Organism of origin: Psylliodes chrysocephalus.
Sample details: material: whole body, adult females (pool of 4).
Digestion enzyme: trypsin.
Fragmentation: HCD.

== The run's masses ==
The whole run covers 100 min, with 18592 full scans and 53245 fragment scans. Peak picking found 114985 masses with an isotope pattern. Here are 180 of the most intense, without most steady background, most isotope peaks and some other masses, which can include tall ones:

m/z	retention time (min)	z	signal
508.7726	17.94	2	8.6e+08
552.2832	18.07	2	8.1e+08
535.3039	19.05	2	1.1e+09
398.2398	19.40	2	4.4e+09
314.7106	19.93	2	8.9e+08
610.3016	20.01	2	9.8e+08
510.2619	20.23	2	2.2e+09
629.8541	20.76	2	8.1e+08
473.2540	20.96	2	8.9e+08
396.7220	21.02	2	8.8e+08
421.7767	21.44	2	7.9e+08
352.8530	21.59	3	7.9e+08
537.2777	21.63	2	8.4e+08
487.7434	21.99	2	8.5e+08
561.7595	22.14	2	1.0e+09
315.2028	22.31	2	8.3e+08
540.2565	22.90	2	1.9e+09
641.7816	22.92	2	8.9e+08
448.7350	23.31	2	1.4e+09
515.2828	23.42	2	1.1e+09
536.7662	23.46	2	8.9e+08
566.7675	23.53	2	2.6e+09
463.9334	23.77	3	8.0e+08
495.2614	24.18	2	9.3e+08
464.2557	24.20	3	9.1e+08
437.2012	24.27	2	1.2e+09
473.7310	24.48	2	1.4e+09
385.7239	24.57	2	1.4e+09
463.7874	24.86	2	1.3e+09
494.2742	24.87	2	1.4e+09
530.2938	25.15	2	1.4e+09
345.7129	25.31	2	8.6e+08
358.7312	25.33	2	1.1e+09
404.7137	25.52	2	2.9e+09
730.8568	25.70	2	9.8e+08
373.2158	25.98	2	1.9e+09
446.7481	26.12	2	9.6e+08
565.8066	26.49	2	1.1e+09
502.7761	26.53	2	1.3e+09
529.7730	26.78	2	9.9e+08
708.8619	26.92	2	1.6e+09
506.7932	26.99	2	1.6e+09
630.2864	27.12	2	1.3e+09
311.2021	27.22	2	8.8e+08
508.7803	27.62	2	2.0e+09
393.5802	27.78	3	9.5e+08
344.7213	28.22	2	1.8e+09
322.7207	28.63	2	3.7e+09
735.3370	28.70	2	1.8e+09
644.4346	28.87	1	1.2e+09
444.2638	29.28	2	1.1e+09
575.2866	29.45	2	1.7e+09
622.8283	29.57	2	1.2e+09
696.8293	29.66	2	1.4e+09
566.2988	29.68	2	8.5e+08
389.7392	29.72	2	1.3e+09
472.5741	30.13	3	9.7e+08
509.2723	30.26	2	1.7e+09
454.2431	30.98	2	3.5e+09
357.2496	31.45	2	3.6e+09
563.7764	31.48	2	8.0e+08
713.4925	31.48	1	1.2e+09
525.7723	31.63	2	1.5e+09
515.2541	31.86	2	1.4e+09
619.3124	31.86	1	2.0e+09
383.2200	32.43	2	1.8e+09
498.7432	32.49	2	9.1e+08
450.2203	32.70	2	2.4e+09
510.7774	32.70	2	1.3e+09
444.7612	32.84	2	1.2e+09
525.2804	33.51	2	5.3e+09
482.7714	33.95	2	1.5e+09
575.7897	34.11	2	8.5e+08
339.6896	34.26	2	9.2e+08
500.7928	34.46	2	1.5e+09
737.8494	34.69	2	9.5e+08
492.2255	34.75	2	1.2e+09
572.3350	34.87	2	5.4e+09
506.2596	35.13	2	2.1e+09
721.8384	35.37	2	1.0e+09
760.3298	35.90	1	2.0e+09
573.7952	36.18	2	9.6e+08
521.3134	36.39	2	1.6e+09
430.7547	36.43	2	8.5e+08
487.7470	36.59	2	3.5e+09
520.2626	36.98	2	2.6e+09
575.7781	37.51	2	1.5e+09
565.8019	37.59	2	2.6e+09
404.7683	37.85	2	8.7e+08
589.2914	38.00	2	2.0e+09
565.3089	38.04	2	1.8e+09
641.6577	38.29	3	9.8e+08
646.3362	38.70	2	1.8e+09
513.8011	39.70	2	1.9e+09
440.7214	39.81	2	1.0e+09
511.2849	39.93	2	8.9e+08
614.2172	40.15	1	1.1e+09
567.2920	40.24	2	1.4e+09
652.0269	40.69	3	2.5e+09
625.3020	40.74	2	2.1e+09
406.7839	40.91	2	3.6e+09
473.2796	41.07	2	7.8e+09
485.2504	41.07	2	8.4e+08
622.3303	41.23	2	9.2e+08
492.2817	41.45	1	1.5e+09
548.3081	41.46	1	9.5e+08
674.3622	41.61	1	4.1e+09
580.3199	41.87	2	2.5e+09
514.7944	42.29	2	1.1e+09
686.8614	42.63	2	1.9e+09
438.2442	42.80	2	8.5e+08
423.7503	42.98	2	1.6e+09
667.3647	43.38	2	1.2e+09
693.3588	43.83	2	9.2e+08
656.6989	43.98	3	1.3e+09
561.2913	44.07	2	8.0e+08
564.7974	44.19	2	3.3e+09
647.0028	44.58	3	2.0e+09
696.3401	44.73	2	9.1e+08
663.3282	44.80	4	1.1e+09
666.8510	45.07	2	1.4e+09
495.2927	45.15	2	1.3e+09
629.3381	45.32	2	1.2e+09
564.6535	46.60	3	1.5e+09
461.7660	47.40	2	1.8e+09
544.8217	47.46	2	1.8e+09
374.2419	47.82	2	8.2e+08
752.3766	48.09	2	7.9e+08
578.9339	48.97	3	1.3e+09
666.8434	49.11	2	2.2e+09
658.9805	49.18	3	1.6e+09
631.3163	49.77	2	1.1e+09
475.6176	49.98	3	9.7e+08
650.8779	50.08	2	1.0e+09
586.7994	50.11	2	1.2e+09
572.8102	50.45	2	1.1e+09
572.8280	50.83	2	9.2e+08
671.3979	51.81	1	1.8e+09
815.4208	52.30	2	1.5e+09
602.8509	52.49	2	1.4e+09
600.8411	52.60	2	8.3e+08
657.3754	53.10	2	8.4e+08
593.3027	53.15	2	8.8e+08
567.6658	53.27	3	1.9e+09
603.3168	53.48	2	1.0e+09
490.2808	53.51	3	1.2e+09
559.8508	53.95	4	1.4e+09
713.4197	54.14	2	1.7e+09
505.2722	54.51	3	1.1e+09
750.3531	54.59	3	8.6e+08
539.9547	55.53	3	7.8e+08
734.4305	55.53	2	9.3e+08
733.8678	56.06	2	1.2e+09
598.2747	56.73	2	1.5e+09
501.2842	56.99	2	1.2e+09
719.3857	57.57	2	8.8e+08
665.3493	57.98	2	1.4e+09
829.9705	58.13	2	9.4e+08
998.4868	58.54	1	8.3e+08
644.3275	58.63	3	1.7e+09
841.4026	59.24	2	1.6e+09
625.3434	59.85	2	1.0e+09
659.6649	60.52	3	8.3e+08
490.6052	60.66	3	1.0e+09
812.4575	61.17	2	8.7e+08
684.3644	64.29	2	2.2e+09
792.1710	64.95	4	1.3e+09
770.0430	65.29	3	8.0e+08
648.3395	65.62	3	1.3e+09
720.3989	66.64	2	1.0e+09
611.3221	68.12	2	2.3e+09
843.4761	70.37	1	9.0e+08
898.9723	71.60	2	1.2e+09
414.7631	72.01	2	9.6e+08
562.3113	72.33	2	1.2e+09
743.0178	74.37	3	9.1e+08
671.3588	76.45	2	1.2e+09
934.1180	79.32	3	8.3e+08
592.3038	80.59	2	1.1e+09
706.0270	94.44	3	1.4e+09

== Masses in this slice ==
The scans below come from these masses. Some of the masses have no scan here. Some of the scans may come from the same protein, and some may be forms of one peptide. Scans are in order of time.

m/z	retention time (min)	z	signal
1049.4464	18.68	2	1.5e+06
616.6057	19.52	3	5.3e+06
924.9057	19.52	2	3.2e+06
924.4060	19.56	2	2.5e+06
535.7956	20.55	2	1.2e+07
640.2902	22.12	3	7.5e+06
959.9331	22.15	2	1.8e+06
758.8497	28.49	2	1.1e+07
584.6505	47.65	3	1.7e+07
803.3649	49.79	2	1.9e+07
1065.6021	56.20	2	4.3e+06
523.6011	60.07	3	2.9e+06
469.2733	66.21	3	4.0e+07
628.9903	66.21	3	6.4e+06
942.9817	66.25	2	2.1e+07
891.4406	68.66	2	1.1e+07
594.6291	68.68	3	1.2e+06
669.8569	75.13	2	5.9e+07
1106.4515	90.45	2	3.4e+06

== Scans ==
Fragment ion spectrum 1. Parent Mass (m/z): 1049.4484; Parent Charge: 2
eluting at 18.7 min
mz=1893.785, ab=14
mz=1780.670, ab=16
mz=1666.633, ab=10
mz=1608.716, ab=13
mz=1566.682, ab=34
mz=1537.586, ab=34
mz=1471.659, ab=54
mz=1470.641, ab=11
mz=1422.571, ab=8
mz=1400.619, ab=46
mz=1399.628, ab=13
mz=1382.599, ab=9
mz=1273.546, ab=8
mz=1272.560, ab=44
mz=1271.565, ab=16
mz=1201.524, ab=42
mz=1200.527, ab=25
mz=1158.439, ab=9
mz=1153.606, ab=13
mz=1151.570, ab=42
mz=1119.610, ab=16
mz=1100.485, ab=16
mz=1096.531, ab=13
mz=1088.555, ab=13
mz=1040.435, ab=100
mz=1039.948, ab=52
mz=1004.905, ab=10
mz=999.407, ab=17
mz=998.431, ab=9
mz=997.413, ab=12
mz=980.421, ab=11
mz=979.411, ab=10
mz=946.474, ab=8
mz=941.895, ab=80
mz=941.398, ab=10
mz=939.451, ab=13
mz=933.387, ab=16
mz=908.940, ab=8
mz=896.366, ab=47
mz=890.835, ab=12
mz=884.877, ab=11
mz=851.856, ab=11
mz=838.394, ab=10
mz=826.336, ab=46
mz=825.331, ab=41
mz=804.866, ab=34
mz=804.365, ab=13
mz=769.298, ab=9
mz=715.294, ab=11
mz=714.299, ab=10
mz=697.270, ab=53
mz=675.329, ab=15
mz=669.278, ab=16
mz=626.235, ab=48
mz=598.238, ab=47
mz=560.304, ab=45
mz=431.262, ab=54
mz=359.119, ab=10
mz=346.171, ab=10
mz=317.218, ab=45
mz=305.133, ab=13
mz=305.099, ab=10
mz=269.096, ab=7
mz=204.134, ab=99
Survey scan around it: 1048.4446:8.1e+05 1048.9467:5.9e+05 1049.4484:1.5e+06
Interpreted peaks: y2 (204.134) | y3 (317.218) | y4 (431.262) | y5 (560.304) | y6 (675.329) | y7 (838.394) | y8 (939.451) | y10 (1200.527) | y11 (1271.565) | y12 (1399.628) | y13 (1470.641) | y14++ (804.365) | y16++ (941.398) | b5 (626.235) | b6 (697.270) | b7 (825.331) | b8 (896.366) | b9 (997.413) | y12-NH3 (1382.599) | b9-H2O (979.411) | a5 (598.238) | a6 (669.278) | DEN internal (359.119) | y14++ isotope (804.866) | b7 isotope (826.336) | y16++ isotope (941.895) | b9-H2O isotope (980.421) | y10 isotope (1201.524) | y11 isotope (1272.560) | y12 isotope (1400.619)
Plausible peptides:
1) VDNC[+57.0215]HAQATC[+57.0215]TYDENLGK selected as M+2 | 99%
From: Nidogen (PSYICH_LOCUS5710, A0A9P0GBN4)

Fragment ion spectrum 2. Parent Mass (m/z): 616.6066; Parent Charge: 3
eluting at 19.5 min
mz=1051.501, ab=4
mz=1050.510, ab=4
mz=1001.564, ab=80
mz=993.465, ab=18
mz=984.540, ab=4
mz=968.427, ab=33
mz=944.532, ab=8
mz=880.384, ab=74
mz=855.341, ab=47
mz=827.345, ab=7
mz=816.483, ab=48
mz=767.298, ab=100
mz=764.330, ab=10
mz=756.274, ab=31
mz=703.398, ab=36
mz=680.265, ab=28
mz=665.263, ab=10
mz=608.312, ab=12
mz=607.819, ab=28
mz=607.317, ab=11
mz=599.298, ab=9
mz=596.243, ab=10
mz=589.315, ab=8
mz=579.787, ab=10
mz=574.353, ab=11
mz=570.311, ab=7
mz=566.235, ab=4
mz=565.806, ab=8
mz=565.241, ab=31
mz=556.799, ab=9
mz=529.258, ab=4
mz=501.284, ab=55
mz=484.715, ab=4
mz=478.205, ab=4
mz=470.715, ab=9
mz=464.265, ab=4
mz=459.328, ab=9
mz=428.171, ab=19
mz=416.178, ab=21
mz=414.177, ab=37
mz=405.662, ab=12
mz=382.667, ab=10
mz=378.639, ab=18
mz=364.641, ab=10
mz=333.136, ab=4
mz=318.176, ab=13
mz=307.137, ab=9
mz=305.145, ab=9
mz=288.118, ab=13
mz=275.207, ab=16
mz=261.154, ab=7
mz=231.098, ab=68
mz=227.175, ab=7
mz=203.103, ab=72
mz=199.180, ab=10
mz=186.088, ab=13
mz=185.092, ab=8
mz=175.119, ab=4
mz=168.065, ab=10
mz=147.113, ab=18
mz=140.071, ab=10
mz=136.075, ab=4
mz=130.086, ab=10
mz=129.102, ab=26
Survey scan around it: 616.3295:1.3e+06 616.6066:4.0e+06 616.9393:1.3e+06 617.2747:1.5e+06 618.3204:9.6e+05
Interpreted peaks: y1 (147.113) | y3 (261.154) | y4 (318.176) | y5 (478.205) | y6 (565.241) | y7 (680.265) | y8 (767.298) | y9 (880.384) | y10 (993.465) | b5 (596.243) | b6 (756.274) | b6++ (378.639) | b7 (855.341) | b7++ (428.171) | b8 (968.427) | b8++ (484.715) | y1-H2O (129.102) | y1-NH3 (130.086) | y5-NH3++ (231.098) | a7 (827.345) | II-CO internal (199.180) | II internal (227.175)
Plausible peptides:
1) DSQHQC[+57.0215]VIISDSC[+57.0215]GGGK | 99%
From: Nidogen (PSYICH_LOCUS5710, A0A9P0GBN4)

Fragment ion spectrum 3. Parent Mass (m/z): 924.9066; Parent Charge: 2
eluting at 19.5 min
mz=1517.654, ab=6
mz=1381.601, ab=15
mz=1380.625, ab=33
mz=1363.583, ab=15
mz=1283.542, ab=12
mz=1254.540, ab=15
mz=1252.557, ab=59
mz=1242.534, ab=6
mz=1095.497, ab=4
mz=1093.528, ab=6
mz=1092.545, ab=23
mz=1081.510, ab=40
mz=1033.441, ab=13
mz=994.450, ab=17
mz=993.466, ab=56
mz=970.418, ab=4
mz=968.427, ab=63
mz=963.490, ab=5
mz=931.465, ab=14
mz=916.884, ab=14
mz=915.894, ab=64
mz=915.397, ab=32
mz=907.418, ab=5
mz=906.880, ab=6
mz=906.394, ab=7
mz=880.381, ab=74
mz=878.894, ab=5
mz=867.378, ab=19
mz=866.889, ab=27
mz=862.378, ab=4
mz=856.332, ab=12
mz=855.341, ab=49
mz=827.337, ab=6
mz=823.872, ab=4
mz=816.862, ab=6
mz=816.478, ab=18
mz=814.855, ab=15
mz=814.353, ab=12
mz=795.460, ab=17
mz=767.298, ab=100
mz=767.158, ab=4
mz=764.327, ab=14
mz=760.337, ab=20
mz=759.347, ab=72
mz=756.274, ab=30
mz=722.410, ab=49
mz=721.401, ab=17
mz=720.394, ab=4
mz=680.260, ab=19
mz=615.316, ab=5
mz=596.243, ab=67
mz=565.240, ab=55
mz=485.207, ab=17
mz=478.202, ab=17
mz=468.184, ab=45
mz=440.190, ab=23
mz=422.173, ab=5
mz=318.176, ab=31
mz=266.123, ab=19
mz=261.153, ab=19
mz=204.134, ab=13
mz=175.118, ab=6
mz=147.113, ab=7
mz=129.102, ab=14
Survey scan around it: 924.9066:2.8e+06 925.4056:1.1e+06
Interpreted peaks: y1 (147.113) | y2 (204.134) | y3 (261.153) | y4 (318.176) | y5 (478.202) | y6 (565.240) | y7 (680.260) | y8 (767.298) | y9 (880.381) | y10 (993.466) | y11 (1092.545) | y12 (1252.557) | y13 (1380.625) | y14++ (759.347) | y16++ (866.889) | b4 (468.184) | b5 (596.243) | b6 (756.274) | b7 (855.341) | b8 (968.427) | b9 (1081.510) | y1-H2O (129.102) | y9-H2O (862.378) | y13-NH3 (1363.583) | y15-NH3++ (814.855) | a4 (440.190) | prec-H2O++ (915.397) | prec-NH3++ (915.894) | QH internal (266.123)
Plausible peptides:
1) DSQHQC[+57.0215]VIISDSC[+57.0215]GGGK selected as M+1 | 99%
From: Nidogen (PSYICH_LOCUS5710, A0A9P0GBN4)

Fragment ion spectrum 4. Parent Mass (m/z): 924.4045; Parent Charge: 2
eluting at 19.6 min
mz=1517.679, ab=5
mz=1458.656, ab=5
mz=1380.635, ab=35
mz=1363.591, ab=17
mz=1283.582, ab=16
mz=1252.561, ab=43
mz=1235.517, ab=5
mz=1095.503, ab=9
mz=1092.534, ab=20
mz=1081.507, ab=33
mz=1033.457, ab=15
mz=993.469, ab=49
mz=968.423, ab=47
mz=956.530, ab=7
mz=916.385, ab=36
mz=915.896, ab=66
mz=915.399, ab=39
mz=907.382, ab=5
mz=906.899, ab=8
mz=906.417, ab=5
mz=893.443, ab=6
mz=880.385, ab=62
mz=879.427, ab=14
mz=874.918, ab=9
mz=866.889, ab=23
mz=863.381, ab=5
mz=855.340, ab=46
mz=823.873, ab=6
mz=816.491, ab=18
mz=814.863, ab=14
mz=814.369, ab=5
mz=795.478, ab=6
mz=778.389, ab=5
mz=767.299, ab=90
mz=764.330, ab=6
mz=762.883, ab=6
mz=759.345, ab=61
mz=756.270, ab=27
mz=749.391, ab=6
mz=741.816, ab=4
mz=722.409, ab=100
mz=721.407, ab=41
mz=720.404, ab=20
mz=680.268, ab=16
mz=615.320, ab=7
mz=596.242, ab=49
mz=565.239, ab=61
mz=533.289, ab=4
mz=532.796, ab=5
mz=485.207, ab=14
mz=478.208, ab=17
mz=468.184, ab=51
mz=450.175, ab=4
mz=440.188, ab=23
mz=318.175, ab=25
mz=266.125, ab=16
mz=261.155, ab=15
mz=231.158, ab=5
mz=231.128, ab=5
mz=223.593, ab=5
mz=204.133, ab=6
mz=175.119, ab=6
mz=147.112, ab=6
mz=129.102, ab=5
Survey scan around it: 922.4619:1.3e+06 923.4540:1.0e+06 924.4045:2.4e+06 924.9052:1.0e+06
Same neutral mass as scan 2, at another charge and at about the same time. The peaks in common include that scan's y3, y4, y5, y6, y7, y8, y9 and y10.
Interpreted peaks: y1 (147.112) | y2 (204.133) | y3 (261.155) | y4 (318.175) | y5 (478.208) | y6 (565.239) | y7 (680.268) | y8 (767.299) | y9 (880.385) | y10 (993.469) | y11 (1092.534) | y12 (1252.561) | y13 (1380.635) | y14 (1517.679) | y14++ (759.345) | y16++ (866.889) | b4 (468.184) | b5 (596.242) | b6 (756.270) | b7 (855.340) | b8 (968.423) | b9 (1081.507) | b11 (1283.582) | y1-H2O (129.102) | y13-NH3 (1363.591) | y15-H2O++ (814.369) | y15-NH3++ (814.863) | b4-H2O (450.175) | a4 (440.188) | prec-H2O++ (915.399) | prec-NH3++ (915.896) | QH internal (266.125)
Plausible peptides:
1) DSQHQC[+57.0215]VIISDSC[+57.0215]GGGK | 99%
From: Nidogen (PSYICH_LOCUS5710, A0A9P0GBN4)

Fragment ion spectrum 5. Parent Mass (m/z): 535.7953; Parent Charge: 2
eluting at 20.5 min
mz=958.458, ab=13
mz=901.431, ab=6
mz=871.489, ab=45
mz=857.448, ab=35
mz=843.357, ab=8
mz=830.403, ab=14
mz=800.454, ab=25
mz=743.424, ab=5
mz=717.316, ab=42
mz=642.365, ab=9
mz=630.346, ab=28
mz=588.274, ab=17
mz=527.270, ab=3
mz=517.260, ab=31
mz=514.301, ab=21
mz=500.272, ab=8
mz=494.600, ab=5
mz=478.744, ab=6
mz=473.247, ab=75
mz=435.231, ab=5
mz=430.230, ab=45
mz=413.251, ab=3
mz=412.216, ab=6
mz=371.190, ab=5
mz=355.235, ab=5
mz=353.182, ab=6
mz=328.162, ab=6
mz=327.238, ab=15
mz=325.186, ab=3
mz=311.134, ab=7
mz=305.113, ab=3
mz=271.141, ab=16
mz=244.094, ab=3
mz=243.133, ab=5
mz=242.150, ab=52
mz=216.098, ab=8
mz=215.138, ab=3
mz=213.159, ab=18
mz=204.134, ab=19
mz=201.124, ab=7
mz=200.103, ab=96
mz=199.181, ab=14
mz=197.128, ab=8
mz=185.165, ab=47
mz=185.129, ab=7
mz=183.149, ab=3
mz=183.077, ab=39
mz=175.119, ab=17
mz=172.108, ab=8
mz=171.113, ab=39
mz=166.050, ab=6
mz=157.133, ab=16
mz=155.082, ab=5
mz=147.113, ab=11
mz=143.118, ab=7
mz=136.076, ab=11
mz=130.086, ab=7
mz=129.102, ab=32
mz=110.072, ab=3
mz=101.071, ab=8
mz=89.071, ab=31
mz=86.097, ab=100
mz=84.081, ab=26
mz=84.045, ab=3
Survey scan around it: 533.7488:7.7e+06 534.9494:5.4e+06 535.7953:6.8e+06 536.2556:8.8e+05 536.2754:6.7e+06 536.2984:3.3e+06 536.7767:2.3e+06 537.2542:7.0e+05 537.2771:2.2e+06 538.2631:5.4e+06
Interpreted peaks: y1 (147.113) | y2 (204.134) | y4 (430.230) | y5 (517.260) | y6 (630.346) | y7 (743.424) | y8 (800.454) | y9 (871.489) | y10++ (500.272) | b2 (200.103) | b3 (271.141) | b4 (328.162) | y1-H2O (129.102) | y1-NH3 (130.086) | y4-H2O (412.216) | b2-NH3 (183.077) | b4-NH3 (311.134) | a2 (172.108) | IS internal (201.124) | imm. E-H2O (84.045) | imm. K-NH3 (84.081) | imm. L/I (86.097) | imm. Q (101.071)
Plausible peptides:
1) AQAGIISPEGK | 99%
From: Nidogen (PSYICH_LOCUS5710, A0A9P0GBN4)
Probable co-eluting peptide: LGAIEDPSNR, charge 2, m/z 536.28; its peaks: b2 (171.113) | y1 (175.119) | b3 (242.150) | b4 (355.235) | y4 (473.247) | y5 (588.274) | y6 (717.316) | y7 (830.403) | y9 (958.458)

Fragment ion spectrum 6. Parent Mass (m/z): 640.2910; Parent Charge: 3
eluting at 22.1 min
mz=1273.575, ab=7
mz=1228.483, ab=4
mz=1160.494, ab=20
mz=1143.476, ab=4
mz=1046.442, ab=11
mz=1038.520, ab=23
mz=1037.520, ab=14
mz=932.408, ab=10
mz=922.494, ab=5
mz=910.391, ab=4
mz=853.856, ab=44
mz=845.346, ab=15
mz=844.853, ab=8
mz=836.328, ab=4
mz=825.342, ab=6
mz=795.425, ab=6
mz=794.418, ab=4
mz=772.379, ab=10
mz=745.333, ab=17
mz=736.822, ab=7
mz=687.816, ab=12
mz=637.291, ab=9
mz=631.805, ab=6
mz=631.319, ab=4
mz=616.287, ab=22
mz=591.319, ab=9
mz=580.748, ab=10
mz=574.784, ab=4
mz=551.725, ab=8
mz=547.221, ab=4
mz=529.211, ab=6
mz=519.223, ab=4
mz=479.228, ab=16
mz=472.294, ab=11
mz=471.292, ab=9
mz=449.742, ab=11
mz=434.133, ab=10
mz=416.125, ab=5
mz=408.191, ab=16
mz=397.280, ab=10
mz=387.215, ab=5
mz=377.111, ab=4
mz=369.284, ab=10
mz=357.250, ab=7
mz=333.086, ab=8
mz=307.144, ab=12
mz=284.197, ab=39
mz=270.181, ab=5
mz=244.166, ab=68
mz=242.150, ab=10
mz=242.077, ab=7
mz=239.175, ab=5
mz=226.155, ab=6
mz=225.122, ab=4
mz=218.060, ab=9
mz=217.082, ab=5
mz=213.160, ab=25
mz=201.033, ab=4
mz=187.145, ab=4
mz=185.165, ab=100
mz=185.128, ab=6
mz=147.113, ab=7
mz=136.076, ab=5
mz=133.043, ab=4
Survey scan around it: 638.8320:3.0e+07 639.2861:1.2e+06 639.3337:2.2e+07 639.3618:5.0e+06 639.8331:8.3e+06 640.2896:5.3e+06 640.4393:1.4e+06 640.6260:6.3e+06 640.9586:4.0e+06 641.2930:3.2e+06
Interpreted peaks: y1 (147.113) | y2 (307.144) | y3 (408.191) | y4 (479.228) | y5 (616.287) | y7 (772.379) | y8 (932.408) | y9 (1046.442) | y10 (1160.494) | y10++ (580.748) | y11 (1273.575) | y11++ (637.291) | y12++ (687.816) | y13++ (745.333) | y14++ (825.342) | y15++ (853.856) | y16++ (910.391) | b2 (213.160) | b3 (270.181) | y10-NH3 (1143.476) | y13-NH3++ (736.822) | y15-H2O++ (844.853) | y15-NH3++ (845.346) | a2 (185.165) | DT internal (217.082) | GC[+57.0215] internal (218.060) | GC[+57.0215]D internal (333.086) | C[+57.0215]DT internal (377.111) | GC[+57.0215]DT internal (434.133) | imm. C(cam) (133.043)
Plausible peptides:
1) VIGC[+57.0215]DTLNNC[+57.0215]GVHATC[+57.0215]K | 99%
From: Nidogen (PSYICH_LOCUS5710, A0A9P0GBN4)

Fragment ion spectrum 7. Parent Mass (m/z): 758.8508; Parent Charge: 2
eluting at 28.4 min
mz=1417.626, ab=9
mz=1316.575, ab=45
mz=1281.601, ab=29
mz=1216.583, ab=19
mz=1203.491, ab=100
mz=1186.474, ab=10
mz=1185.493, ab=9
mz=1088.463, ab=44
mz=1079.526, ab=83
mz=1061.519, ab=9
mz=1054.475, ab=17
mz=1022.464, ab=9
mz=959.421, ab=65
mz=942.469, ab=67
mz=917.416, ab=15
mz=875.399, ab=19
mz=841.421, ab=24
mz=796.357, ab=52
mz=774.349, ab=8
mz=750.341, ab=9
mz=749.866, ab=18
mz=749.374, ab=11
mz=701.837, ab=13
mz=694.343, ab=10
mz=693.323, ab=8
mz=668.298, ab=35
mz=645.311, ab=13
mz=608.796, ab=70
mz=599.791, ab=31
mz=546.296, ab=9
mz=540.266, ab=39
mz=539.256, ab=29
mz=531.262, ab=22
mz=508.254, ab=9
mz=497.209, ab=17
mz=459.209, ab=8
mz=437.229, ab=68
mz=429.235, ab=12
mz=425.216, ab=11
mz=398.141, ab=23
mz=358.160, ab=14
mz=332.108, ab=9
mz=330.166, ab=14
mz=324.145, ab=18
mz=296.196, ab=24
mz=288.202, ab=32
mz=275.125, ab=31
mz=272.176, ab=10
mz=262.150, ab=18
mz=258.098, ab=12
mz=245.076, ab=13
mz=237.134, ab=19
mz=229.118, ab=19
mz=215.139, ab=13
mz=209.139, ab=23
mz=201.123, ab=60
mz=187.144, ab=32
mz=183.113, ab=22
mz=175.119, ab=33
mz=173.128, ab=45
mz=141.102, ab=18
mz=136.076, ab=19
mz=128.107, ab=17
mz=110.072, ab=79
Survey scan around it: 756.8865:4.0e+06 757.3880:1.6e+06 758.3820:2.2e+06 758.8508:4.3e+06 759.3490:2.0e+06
Interpreted peaks: y1 (175.119) | y2 (262.150) | y3 (425.216) | y4 (539.256) | y5 (668.298) | y6 (796.357) | y7 (959.421) | y8 (1088.463) | y9 (1203.491) | y10 (1316.575) | y11 (1417.626) | b2 (201.123) | b4 (429.235) | y9-NH3 (1186.474) | b2-H2O (183.113) | b3-H2O (296.196) | b5-H2O (540.266) | a2 (173.128) | prec-NH3++ (750.341) | TI-CO internal (187.144) | TI internal (215.139) | ID internal (229.118) | DE internal (245.076) | TID internal (330.166) | IDE internal (358.160) | TIDE internal (459.209) | imm. Y (136.076)
Plausible peptides:
1) VTIDEYQENYSR | 99%
From: Nidogen (PSYICH_LOCUS5710, A0A9P0GBN4)

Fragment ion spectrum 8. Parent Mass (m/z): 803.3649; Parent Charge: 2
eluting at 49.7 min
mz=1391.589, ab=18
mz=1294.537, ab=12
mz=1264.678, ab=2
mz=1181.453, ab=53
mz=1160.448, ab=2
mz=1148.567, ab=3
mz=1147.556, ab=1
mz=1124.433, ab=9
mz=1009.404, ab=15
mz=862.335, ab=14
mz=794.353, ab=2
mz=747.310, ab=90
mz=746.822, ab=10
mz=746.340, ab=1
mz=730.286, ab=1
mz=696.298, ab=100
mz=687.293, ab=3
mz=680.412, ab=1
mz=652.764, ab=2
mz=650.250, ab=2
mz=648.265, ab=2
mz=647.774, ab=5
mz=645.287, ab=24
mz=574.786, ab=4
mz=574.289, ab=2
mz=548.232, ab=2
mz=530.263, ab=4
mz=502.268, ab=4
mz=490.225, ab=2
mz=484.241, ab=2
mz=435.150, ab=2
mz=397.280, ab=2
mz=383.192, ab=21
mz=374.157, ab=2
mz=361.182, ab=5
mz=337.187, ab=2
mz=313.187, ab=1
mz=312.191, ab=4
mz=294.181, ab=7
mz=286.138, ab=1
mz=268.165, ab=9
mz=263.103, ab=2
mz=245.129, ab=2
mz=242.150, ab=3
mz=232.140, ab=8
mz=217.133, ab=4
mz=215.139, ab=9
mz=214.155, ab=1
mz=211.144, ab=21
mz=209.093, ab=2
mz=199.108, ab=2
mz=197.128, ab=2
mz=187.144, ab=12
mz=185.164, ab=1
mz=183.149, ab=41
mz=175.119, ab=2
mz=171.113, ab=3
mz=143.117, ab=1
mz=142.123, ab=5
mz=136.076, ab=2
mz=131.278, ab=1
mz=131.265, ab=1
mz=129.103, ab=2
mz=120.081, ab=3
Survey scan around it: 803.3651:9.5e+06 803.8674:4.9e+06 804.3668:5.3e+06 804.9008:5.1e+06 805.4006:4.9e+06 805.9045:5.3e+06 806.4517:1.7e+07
Interpreted peaks: y1 (175.119) | y2 (232.140) | y3 (361.182) | y4 (490.225) | y5 (650.250) | y6 (747.310) | y7 (862.335) | y8 (1009.404) | y9 (1124.433) | y10 (1181.453) | y11 (1294.537) | y11++ (647.774) | y12 (1391.589) | y12++ (696.298) | y13++ (746.822) | b2 (215.139) | b3 (312.191) | y6-NH3 (730.286) | y12-H2O++ (687.293) | b2-H2O (197.128) | b3-H2O (294.181) | a2 (187.144) | prec-H2O++ (794.353) | LG-CO internal (143.117) | LG internal (171.113) | PL-CO internal (183.149) | TP internal (199.108) | PL internal (211.144) | DF internal (263.103) | PLG internal (268.165) | LGD internal (286.138) | PLGD internal (383.192) | GDFD internal (435.150) | PLGDF internal (530.263) | PLGDFD internal (645.287) | imm. F (120.081)
Plausible peptides:
1) ITPLGDFDPC[+57.0215]EEGR | 99%
From: Nidogen (PSYICH_LOCUS5710, A0A9P0GBN4)

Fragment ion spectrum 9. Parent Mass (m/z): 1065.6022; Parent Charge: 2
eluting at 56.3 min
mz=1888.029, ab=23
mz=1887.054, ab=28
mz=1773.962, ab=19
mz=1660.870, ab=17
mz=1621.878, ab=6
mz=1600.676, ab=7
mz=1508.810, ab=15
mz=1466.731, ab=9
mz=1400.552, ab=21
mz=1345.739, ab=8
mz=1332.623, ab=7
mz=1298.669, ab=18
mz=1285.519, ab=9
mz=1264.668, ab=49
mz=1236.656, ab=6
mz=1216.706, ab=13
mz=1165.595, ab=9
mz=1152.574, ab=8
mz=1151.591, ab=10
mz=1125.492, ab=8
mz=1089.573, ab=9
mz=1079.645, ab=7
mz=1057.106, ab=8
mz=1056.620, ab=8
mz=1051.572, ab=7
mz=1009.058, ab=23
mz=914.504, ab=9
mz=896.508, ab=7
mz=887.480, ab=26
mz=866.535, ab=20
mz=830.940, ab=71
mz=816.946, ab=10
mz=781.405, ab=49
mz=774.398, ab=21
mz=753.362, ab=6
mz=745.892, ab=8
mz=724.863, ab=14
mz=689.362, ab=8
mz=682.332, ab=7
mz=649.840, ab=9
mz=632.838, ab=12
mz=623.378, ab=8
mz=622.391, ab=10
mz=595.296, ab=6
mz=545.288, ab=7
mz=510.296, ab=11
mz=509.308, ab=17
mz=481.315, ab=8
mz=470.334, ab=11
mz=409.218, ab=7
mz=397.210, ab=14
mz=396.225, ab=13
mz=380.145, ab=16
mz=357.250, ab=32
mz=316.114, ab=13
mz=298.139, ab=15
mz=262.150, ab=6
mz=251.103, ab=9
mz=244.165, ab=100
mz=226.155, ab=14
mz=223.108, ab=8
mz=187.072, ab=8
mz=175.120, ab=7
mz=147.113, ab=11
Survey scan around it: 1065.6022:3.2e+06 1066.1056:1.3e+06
Interpreted peaks: y1 (147.113) | y2 (244.165) | y3 (357.250) | y4 (470.334) | y8 (866.535) | y10 (1079.645) | y11 (1216.706) | y12 (1345.739) | y13 (1508.810) | y16++ (896.508) | y18++ (1009.058) | b4 (396.225) | b5 (509.308) | b6 (622.391) | b8 (914.504) | b10 (1165.595) | b11 (1264.668) | b11++ (632.838) | b13++ (745.892) | b14++ (781.405) | b15 (1660.870) | b15++ (830.940) | b16 (1773.962) | b16++ (887.480) | b17 (1887.054) | y2-H2O (226.155) | a5 (481.315) | PEA internal (298.139) | VPEA internal (397.210) | PEAVI internal (510.296) | PEAVIL internal (623.378)
Plausible peptides:
1) IPQGLLYEHNVPEAVILPK | 99%
From: Nidogen (PSYICH_LOCUS5710, A0A9P0GBN4)

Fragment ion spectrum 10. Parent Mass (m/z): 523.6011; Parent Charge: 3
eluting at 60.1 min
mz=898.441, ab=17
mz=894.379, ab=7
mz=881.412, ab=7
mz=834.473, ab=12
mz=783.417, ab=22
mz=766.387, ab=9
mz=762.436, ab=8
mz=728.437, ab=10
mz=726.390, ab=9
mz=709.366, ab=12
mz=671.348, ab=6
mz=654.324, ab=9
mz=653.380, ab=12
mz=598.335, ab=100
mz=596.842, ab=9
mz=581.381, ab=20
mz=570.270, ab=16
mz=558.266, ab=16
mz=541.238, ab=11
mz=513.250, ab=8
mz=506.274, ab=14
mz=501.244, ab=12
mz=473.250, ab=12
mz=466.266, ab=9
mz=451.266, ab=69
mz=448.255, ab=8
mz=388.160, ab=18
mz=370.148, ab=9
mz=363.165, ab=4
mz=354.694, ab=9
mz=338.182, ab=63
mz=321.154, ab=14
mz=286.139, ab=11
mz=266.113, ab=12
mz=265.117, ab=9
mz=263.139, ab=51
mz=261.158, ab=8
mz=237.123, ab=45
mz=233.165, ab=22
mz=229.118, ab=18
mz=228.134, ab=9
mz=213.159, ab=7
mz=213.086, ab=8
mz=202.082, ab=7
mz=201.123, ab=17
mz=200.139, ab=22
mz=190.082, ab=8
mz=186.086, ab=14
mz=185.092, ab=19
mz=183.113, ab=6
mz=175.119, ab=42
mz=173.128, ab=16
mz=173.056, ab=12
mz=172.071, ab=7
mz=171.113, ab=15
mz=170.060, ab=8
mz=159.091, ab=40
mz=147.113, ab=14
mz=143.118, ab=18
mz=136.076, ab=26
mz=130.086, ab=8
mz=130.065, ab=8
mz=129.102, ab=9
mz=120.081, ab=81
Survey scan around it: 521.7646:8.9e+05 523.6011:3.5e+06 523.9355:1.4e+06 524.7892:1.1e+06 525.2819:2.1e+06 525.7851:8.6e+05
Interpreted peaks: y1 (175.119) | y2 (338.182) | y3 (451.266) | y4 (598.335) | y5 (726.390) | y6 (783.417) | y7 (898.441) | b3 (388.160) | b4 (501.244) | b5 (558.266) | b6 (671.348) | y2-NH3 (321.154) | y5-NH3 (709.366) | y6-NH3 (766.387) | y7-NH3 (881.412) | b3-H2O (370.148) | b5-NH3 (541.238) | b6-NH3 (654.324) | a4 (473.250) | IG-CO internal (143.118) | IG internal (171.113) | DG internal (173.056) | GQ internal (186.086) | NI-CO internal (200.139) | LD-CO internal (201.123) | SN internal (202.082) | NI internal (228.134) | LD internal (229.118) | FI-CO internal (233.165) | FI internal (261.158) | GLD internal (286.139) | imm. F (120.081) | imm. Y (136.076) | imm. W (159.091)
Plausible peptides:
1) WSNIGLDGQFIYR | 99%
From: Nidogen (PSYICH_LOCUS5710, A0A9P0GBN4)

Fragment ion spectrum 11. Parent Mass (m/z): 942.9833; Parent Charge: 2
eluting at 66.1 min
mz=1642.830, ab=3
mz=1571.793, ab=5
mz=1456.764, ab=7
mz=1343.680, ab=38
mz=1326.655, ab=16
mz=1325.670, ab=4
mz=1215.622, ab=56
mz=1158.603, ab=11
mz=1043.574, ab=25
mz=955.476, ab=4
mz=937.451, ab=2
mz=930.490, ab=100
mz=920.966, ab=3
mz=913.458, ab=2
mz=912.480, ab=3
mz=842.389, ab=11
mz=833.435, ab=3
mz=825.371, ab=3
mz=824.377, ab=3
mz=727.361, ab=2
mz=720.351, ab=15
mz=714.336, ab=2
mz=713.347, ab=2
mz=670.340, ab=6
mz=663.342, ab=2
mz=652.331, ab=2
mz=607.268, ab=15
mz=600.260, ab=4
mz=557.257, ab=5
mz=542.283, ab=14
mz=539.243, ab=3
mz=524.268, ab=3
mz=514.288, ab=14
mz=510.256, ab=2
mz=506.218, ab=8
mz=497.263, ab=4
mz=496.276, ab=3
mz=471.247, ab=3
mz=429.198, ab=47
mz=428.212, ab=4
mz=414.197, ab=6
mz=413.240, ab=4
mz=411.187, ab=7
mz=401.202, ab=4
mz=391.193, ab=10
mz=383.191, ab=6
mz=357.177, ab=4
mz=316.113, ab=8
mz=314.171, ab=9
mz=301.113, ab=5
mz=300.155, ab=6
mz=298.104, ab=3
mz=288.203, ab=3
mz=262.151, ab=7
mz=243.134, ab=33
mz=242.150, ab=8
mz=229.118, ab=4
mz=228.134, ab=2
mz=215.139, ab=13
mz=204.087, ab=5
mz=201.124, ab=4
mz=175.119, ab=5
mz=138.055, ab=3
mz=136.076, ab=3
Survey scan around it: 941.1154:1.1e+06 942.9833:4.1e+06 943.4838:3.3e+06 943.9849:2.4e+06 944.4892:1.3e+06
Interpreted peaks: y1 (175.119) | y2 (262.151) | y3 (391.193) | y4 (506.218) | y5 (607.268) | y6 (720.351) | y7 (833.435) | y8 (930.490) | y9 (1043.574) | y10 (1158.603) | y11 (1215.622) | y12 (1343.680) | y13 (1456.764) | y14 (1571.793) | y15 (1642.830) | b2 (243.134) | b3 (314.171) | b4 (429.198) | b5 (542.283) | b6 (670.340) | b7 (727.361) | b8 (842.389) | b9 (955.476) | y8-H2O (912.480) | y8-NH3 (913.458) | y12-H2O (1325.670) | y12-NH3 (1326.655) | y12-H2O++ (663.342) | b4-H2O (411.187) | b5-H2O (524.268) | b6-H2O (652.331) | b8-H2O (824.377) | a2 (215.139) | a4 (401.202) | a5 (514.288) | DI-CO internal (201.124) | DI internal (229.118) | IQ internal (242.150) | EAD-H2O internal (298.104) | ADI internal (300.155) | QGD internal (301.113) | EAD internal (316.113) | DIQ internal (357.177) | GDIP internal (383.191) | DIQG internal (414.197) | ADIQ internal (428.212)
Plausible peptides:
1) LEADIQGDIPILTDESR | 99%
From: Nidogen (PSYICH_LOCUS5710, A0A9P0GBN4)

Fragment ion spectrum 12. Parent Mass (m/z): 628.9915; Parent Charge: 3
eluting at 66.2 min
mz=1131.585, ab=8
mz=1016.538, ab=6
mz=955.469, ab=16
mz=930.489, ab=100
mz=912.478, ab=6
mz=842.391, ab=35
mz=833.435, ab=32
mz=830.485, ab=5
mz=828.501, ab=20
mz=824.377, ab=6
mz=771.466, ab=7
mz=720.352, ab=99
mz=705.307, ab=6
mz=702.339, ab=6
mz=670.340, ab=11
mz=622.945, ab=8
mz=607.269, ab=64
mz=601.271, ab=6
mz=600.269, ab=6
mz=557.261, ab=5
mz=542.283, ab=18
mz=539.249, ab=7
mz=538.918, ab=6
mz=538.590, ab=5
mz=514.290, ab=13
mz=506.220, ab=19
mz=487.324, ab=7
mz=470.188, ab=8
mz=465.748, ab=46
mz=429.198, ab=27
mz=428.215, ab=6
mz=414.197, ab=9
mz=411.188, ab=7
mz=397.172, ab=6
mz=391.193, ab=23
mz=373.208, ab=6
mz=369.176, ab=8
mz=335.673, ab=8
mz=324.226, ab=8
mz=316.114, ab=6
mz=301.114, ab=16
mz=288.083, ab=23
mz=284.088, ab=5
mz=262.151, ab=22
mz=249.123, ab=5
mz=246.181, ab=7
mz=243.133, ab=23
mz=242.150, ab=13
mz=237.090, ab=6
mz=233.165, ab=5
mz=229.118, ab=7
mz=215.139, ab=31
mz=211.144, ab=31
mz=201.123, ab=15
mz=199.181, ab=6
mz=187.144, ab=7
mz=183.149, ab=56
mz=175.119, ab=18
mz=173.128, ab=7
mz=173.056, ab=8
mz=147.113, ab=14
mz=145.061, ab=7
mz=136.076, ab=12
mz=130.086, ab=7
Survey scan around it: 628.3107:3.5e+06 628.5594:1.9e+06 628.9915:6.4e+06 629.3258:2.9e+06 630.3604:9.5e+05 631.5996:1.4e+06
The same neutral mass as scan 11, in a different charge state and at about the same time. Recurring here: scan 11's y1, y2, y3, y4, y5, y6, y7 and y8.
Interpreted peaks: y1 (175.119) | y2 (262.151) | y3 (391.193) | y4 (506.220) | y5 (607.269) | y6 (720.352) | y7 (833.435) | y8 (930.489) | y8++ (465.748) | b2 (243.133) | b4 (429.198) | b5 (542.283) | b6 (670.340) | b8 (842.391) | b9 (955.469) | y6-H2O (702.339) | y8-H2O (912.478) | b4-H2O (411.188) | b8-H2O (824.377) | a2 (215.139) | a5 (514.290) | GD-CO internal (145.061) | GD internal (173.056) | IP-CO internal (183.149) | DI-CO internal (201.123) | IP internal (211.144) | DI internal (229.118) | IQ internal (242.150) | QGD internal (301.114) | EAD internal (316.114) | IPI internal (324.226) | DIQG internal (414.197) | ADIQ internal (428.215)
Plausible peptides:
1) LEADIQGDIPILTDESR | 99%
From: Nidogen (PSYICH_LOCUS5710, A0A9P0GBN4)

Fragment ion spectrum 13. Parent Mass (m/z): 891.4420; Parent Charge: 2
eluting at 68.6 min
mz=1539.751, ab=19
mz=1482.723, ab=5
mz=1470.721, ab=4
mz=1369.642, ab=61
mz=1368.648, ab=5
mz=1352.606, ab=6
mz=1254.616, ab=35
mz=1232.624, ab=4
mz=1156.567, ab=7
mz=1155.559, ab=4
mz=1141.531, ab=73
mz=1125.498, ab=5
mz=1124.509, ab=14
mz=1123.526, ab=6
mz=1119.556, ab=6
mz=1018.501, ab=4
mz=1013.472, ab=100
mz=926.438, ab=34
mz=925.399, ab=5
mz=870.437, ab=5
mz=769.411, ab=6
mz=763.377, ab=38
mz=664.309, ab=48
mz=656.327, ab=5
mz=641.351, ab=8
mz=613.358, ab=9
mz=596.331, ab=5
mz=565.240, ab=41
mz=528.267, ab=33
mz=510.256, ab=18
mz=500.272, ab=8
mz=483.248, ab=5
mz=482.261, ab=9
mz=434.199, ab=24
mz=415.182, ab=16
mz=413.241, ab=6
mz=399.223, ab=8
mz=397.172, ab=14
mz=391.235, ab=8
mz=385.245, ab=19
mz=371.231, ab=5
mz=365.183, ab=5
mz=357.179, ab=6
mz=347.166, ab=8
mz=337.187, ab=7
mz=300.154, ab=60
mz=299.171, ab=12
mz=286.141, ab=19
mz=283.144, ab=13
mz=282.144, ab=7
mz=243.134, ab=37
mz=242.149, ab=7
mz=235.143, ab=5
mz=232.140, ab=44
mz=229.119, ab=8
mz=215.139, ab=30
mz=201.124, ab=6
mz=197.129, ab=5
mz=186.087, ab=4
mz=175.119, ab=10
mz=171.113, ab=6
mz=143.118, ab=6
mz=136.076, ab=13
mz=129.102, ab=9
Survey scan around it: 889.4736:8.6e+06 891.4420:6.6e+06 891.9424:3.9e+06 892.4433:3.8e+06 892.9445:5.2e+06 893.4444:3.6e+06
Interpreted peaks: y1 (175.119) | y2 (232.140) | y3 (347.166) | y4 (434.199) | y5 (565.240) | y6 (664.309) | y7 (763.377) | y8 (926.438) | y9 (1013.472) | y10 (1141.531) | y11 (1254.616) | y12 (1369.642) | y13 (1482.723) | y14 (1539.751) | b2 (243.134) | b3 (300.154) | b4 (413.241) | b5 (528.267) | b6 (641.351) | b7 (769.411) | y10-H2O (1123.526) | y10-NH3 (1124.509) | y12-NH3 (1352.606) | b3-H2O (282.144) | b5-H2O (510.256) | a2 (215.139) | a4 (385.245) | a5 (500.272) | a6 (613.358) | GL-CO internal (143.118) | GL internal (171.113) | LD-CO internal (201.124) | LD internal (229.119) | LQ internal (242.149) | GLD internal (286.141) | DLQ internal (357.179) | GLDL internal (399.223) | EGLD internal (415.182) | imm. Y (136.076)
Plausible peptides:
1) LEGLDLQSYVVMSDGR | 99%
From: Nidogen (PSYICH_LOCUS5710, A0A9P0GBN4)

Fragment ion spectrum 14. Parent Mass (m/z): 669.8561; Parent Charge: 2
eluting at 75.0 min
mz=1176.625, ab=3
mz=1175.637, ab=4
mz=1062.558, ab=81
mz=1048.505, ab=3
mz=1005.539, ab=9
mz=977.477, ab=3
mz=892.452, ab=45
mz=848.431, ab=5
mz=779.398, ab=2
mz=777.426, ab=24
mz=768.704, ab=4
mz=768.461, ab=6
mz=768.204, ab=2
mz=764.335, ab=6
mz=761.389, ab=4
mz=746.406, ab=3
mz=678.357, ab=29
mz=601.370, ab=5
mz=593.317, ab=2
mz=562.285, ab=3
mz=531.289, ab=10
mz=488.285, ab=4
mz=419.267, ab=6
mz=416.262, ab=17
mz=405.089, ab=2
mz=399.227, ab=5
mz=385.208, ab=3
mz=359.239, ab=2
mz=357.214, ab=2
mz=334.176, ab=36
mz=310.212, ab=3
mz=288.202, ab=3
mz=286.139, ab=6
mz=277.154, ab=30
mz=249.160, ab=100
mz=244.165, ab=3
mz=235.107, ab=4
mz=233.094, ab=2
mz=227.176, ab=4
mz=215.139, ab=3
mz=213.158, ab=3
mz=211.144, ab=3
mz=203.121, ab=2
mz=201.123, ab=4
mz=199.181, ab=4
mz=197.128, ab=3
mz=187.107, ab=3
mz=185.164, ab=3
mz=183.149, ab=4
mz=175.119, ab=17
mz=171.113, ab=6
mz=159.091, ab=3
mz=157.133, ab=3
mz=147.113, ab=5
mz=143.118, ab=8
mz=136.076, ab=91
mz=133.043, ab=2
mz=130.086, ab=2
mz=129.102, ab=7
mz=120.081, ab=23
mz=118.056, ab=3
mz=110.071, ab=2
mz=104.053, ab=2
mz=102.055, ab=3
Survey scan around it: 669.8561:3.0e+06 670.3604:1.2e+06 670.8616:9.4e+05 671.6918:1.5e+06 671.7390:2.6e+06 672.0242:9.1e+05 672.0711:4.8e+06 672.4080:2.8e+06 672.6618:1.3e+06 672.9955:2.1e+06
Interpreted peaks: y1 (175.119) | y2 (288.202) | y3 (416.262) | y4 (531.289) | y5 (678.357) | y6 (777.426) | y7 (892.452) | y8 (1005.539) | y9 (1062.558) | y10 (1175.637) | b2 (277.154) | b3 (334.176) | b5 (562.285) | a2 (249.160) | LG-CO internal (143.118) | LG internal (171.113) | GLD internal (286.139) | GLDV internal (385.208) | LGLD internal (399.227) | imm. F (120.081) | imm. Y (136.076)
Plausible peptides:
1) YLGLDVFDQLR | 99%
From: Nidogen (PSYICH_LOCUS5710, A0A9P0GBN4)

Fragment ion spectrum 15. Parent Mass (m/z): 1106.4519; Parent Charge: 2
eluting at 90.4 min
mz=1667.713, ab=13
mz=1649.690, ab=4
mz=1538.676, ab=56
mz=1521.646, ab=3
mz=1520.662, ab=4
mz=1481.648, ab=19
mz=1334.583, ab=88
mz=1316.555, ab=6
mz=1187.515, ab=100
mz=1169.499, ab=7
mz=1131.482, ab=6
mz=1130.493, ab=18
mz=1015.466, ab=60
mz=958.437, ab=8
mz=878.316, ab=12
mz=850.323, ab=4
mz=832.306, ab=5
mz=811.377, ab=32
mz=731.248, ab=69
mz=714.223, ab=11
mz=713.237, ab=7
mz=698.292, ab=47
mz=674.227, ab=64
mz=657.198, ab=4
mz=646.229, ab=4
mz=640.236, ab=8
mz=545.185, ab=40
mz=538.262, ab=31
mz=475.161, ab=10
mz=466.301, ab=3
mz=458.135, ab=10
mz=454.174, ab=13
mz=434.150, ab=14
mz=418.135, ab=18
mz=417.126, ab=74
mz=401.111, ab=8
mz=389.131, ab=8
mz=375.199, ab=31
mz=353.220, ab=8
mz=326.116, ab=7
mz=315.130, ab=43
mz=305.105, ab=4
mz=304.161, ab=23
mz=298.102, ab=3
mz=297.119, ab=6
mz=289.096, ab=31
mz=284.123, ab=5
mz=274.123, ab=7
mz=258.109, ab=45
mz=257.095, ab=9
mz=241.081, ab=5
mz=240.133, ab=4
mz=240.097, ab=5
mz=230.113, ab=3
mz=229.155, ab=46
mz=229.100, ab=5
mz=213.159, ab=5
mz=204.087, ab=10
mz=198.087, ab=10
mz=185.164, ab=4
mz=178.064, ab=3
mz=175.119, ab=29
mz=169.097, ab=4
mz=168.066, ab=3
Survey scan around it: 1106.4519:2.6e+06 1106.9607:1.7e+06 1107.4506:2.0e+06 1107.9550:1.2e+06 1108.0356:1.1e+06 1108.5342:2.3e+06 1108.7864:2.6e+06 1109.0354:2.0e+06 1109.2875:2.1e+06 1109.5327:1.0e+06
Interpreted peaks: y1 (175.119) | y2 (304.161) | y3 (375.199) | y4 (538.262) | y5 (698.292) | y6 (811.377) | y7 (958.437) | y8 (1015.466) | y9 (1130.493) | y10 (1187.515) | y11 (1334.583) | y12 (1481.648) | y13 (1538.676) | y14 (1667.713) | b2 (257.095) | b3 (417.126) | b4 (545.185) | b5 (674.227) | b6 (731.248) | b7 (878.316) | y10-H2O (1169.499) | y13-H2O (1520.662) | y13-NH3 (1521.646) | b5-NH3 (657.198) | b6-H2O (713.237) | b6-NH3 (714.223) | a2 (229.100) | a3 (389.131) | a5 (646.229) | a7 (850.323) | QE-CO internal (230.113) | QE-H2O internal (240.097) | QE internal (258.109) | LC[+57.0215] internal (274.123) | C[+57.0215]Q internal (289.096) | QEG-H2O internal (297.119) | QEG internal (315.130) | C[+57.0215]QEG internal (475.161)
Plausible peptides:
1) C[+39.9949]LC[+57.0215]QEGFFGDGFLC[+57.0215]YAER | 75%
From: Nidogen (PSYICH_LOCUS5710, A0A9P0GBN4), if the peptide is right

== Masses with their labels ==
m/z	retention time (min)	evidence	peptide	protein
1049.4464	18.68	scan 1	VDNC[+57.0215]HAQATC[+57.0215]TYDENLGK selected as M+2	Nidogen (A0A9P0GBN4)
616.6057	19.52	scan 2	DSQHQC[+57.0215]VIISDSC[+57.0215]GGGK	Nidogen (A0A9P0GBN4)
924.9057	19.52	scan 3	DSQHQC[+57.0215]VIISDSC[+57.0215]GGGK selected as M+1	Nidogen (A0A9P0GBN4)
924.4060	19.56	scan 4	DSQHQC[+57.0215]VIISDSC[+57.0215]GGGK	Nidogen (A0A9P0GBN4)
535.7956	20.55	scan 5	AQAGIISPEGK	Nidogen (A0A9P0GBN4)
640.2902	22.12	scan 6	VIGC[+57.0215]DTLNNC[+57.0215]GVHATC[+57.0215]K	Nidogen (A0A9P0GBN4)
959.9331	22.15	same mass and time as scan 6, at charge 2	VIGC[+57.0215]DTLNNC[+57.0215]GVHATC[+57.0215]K	Nidogen (A0A9P0GBN4)
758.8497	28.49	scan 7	VTIDEYQENYSR	Nidogen (A0A9P0GBN4)
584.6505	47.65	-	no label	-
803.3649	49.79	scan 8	ITPLGDFDPC[+57.0215]EEGR	Nidogen (A0A9P0GBN4)
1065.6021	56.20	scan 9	IPQGLLYEHNVPEAVILPK	Nidogen (A0A9P0GBN4)
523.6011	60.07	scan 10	WSNIGLDGQFIYR	Nidogen (A0A9P0GBN4)
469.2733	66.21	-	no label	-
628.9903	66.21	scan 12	LEADIQGDIPILTDESR	Nidogen (A0A9P0GBN4)
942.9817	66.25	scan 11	LEADIQGDIPILTDESR	Nidogen (A0A9P0GBN4)
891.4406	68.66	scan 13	LEGLDLQSYVVMSDGR	Nidogen (A0A9P0GBN4)
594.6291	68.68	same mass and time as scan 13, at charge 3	LEGLDLQSYVVMSDGR	Nidogen (A0A9P0GBN4)
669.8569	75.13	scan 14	YLGLDVFDQLR	Nidogen (A0A9P0GBN4)
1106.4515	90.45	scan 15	C[+39.9949]LC[+57.0215]QEGFFGDGFLC[+57.0215]YAER (uncertain)	Nidogen (A0A9P0GBN4), if the peptide is right

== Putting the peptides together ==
- Scans 1, 2, 3, 4, 5, 6, 7, 8, 9, 10, 11, 12, 13 and 14: 11 peptides of Nidogen (PSYICH_LOCUS5710, A0A9P0GBN4). These scans cover residues 23-41, 203-213, 231-243, 324-339, 408-447, 523-536, 820-837, 890-906 and 942-958 of its 1342 residues. Scan 15 may belong here too.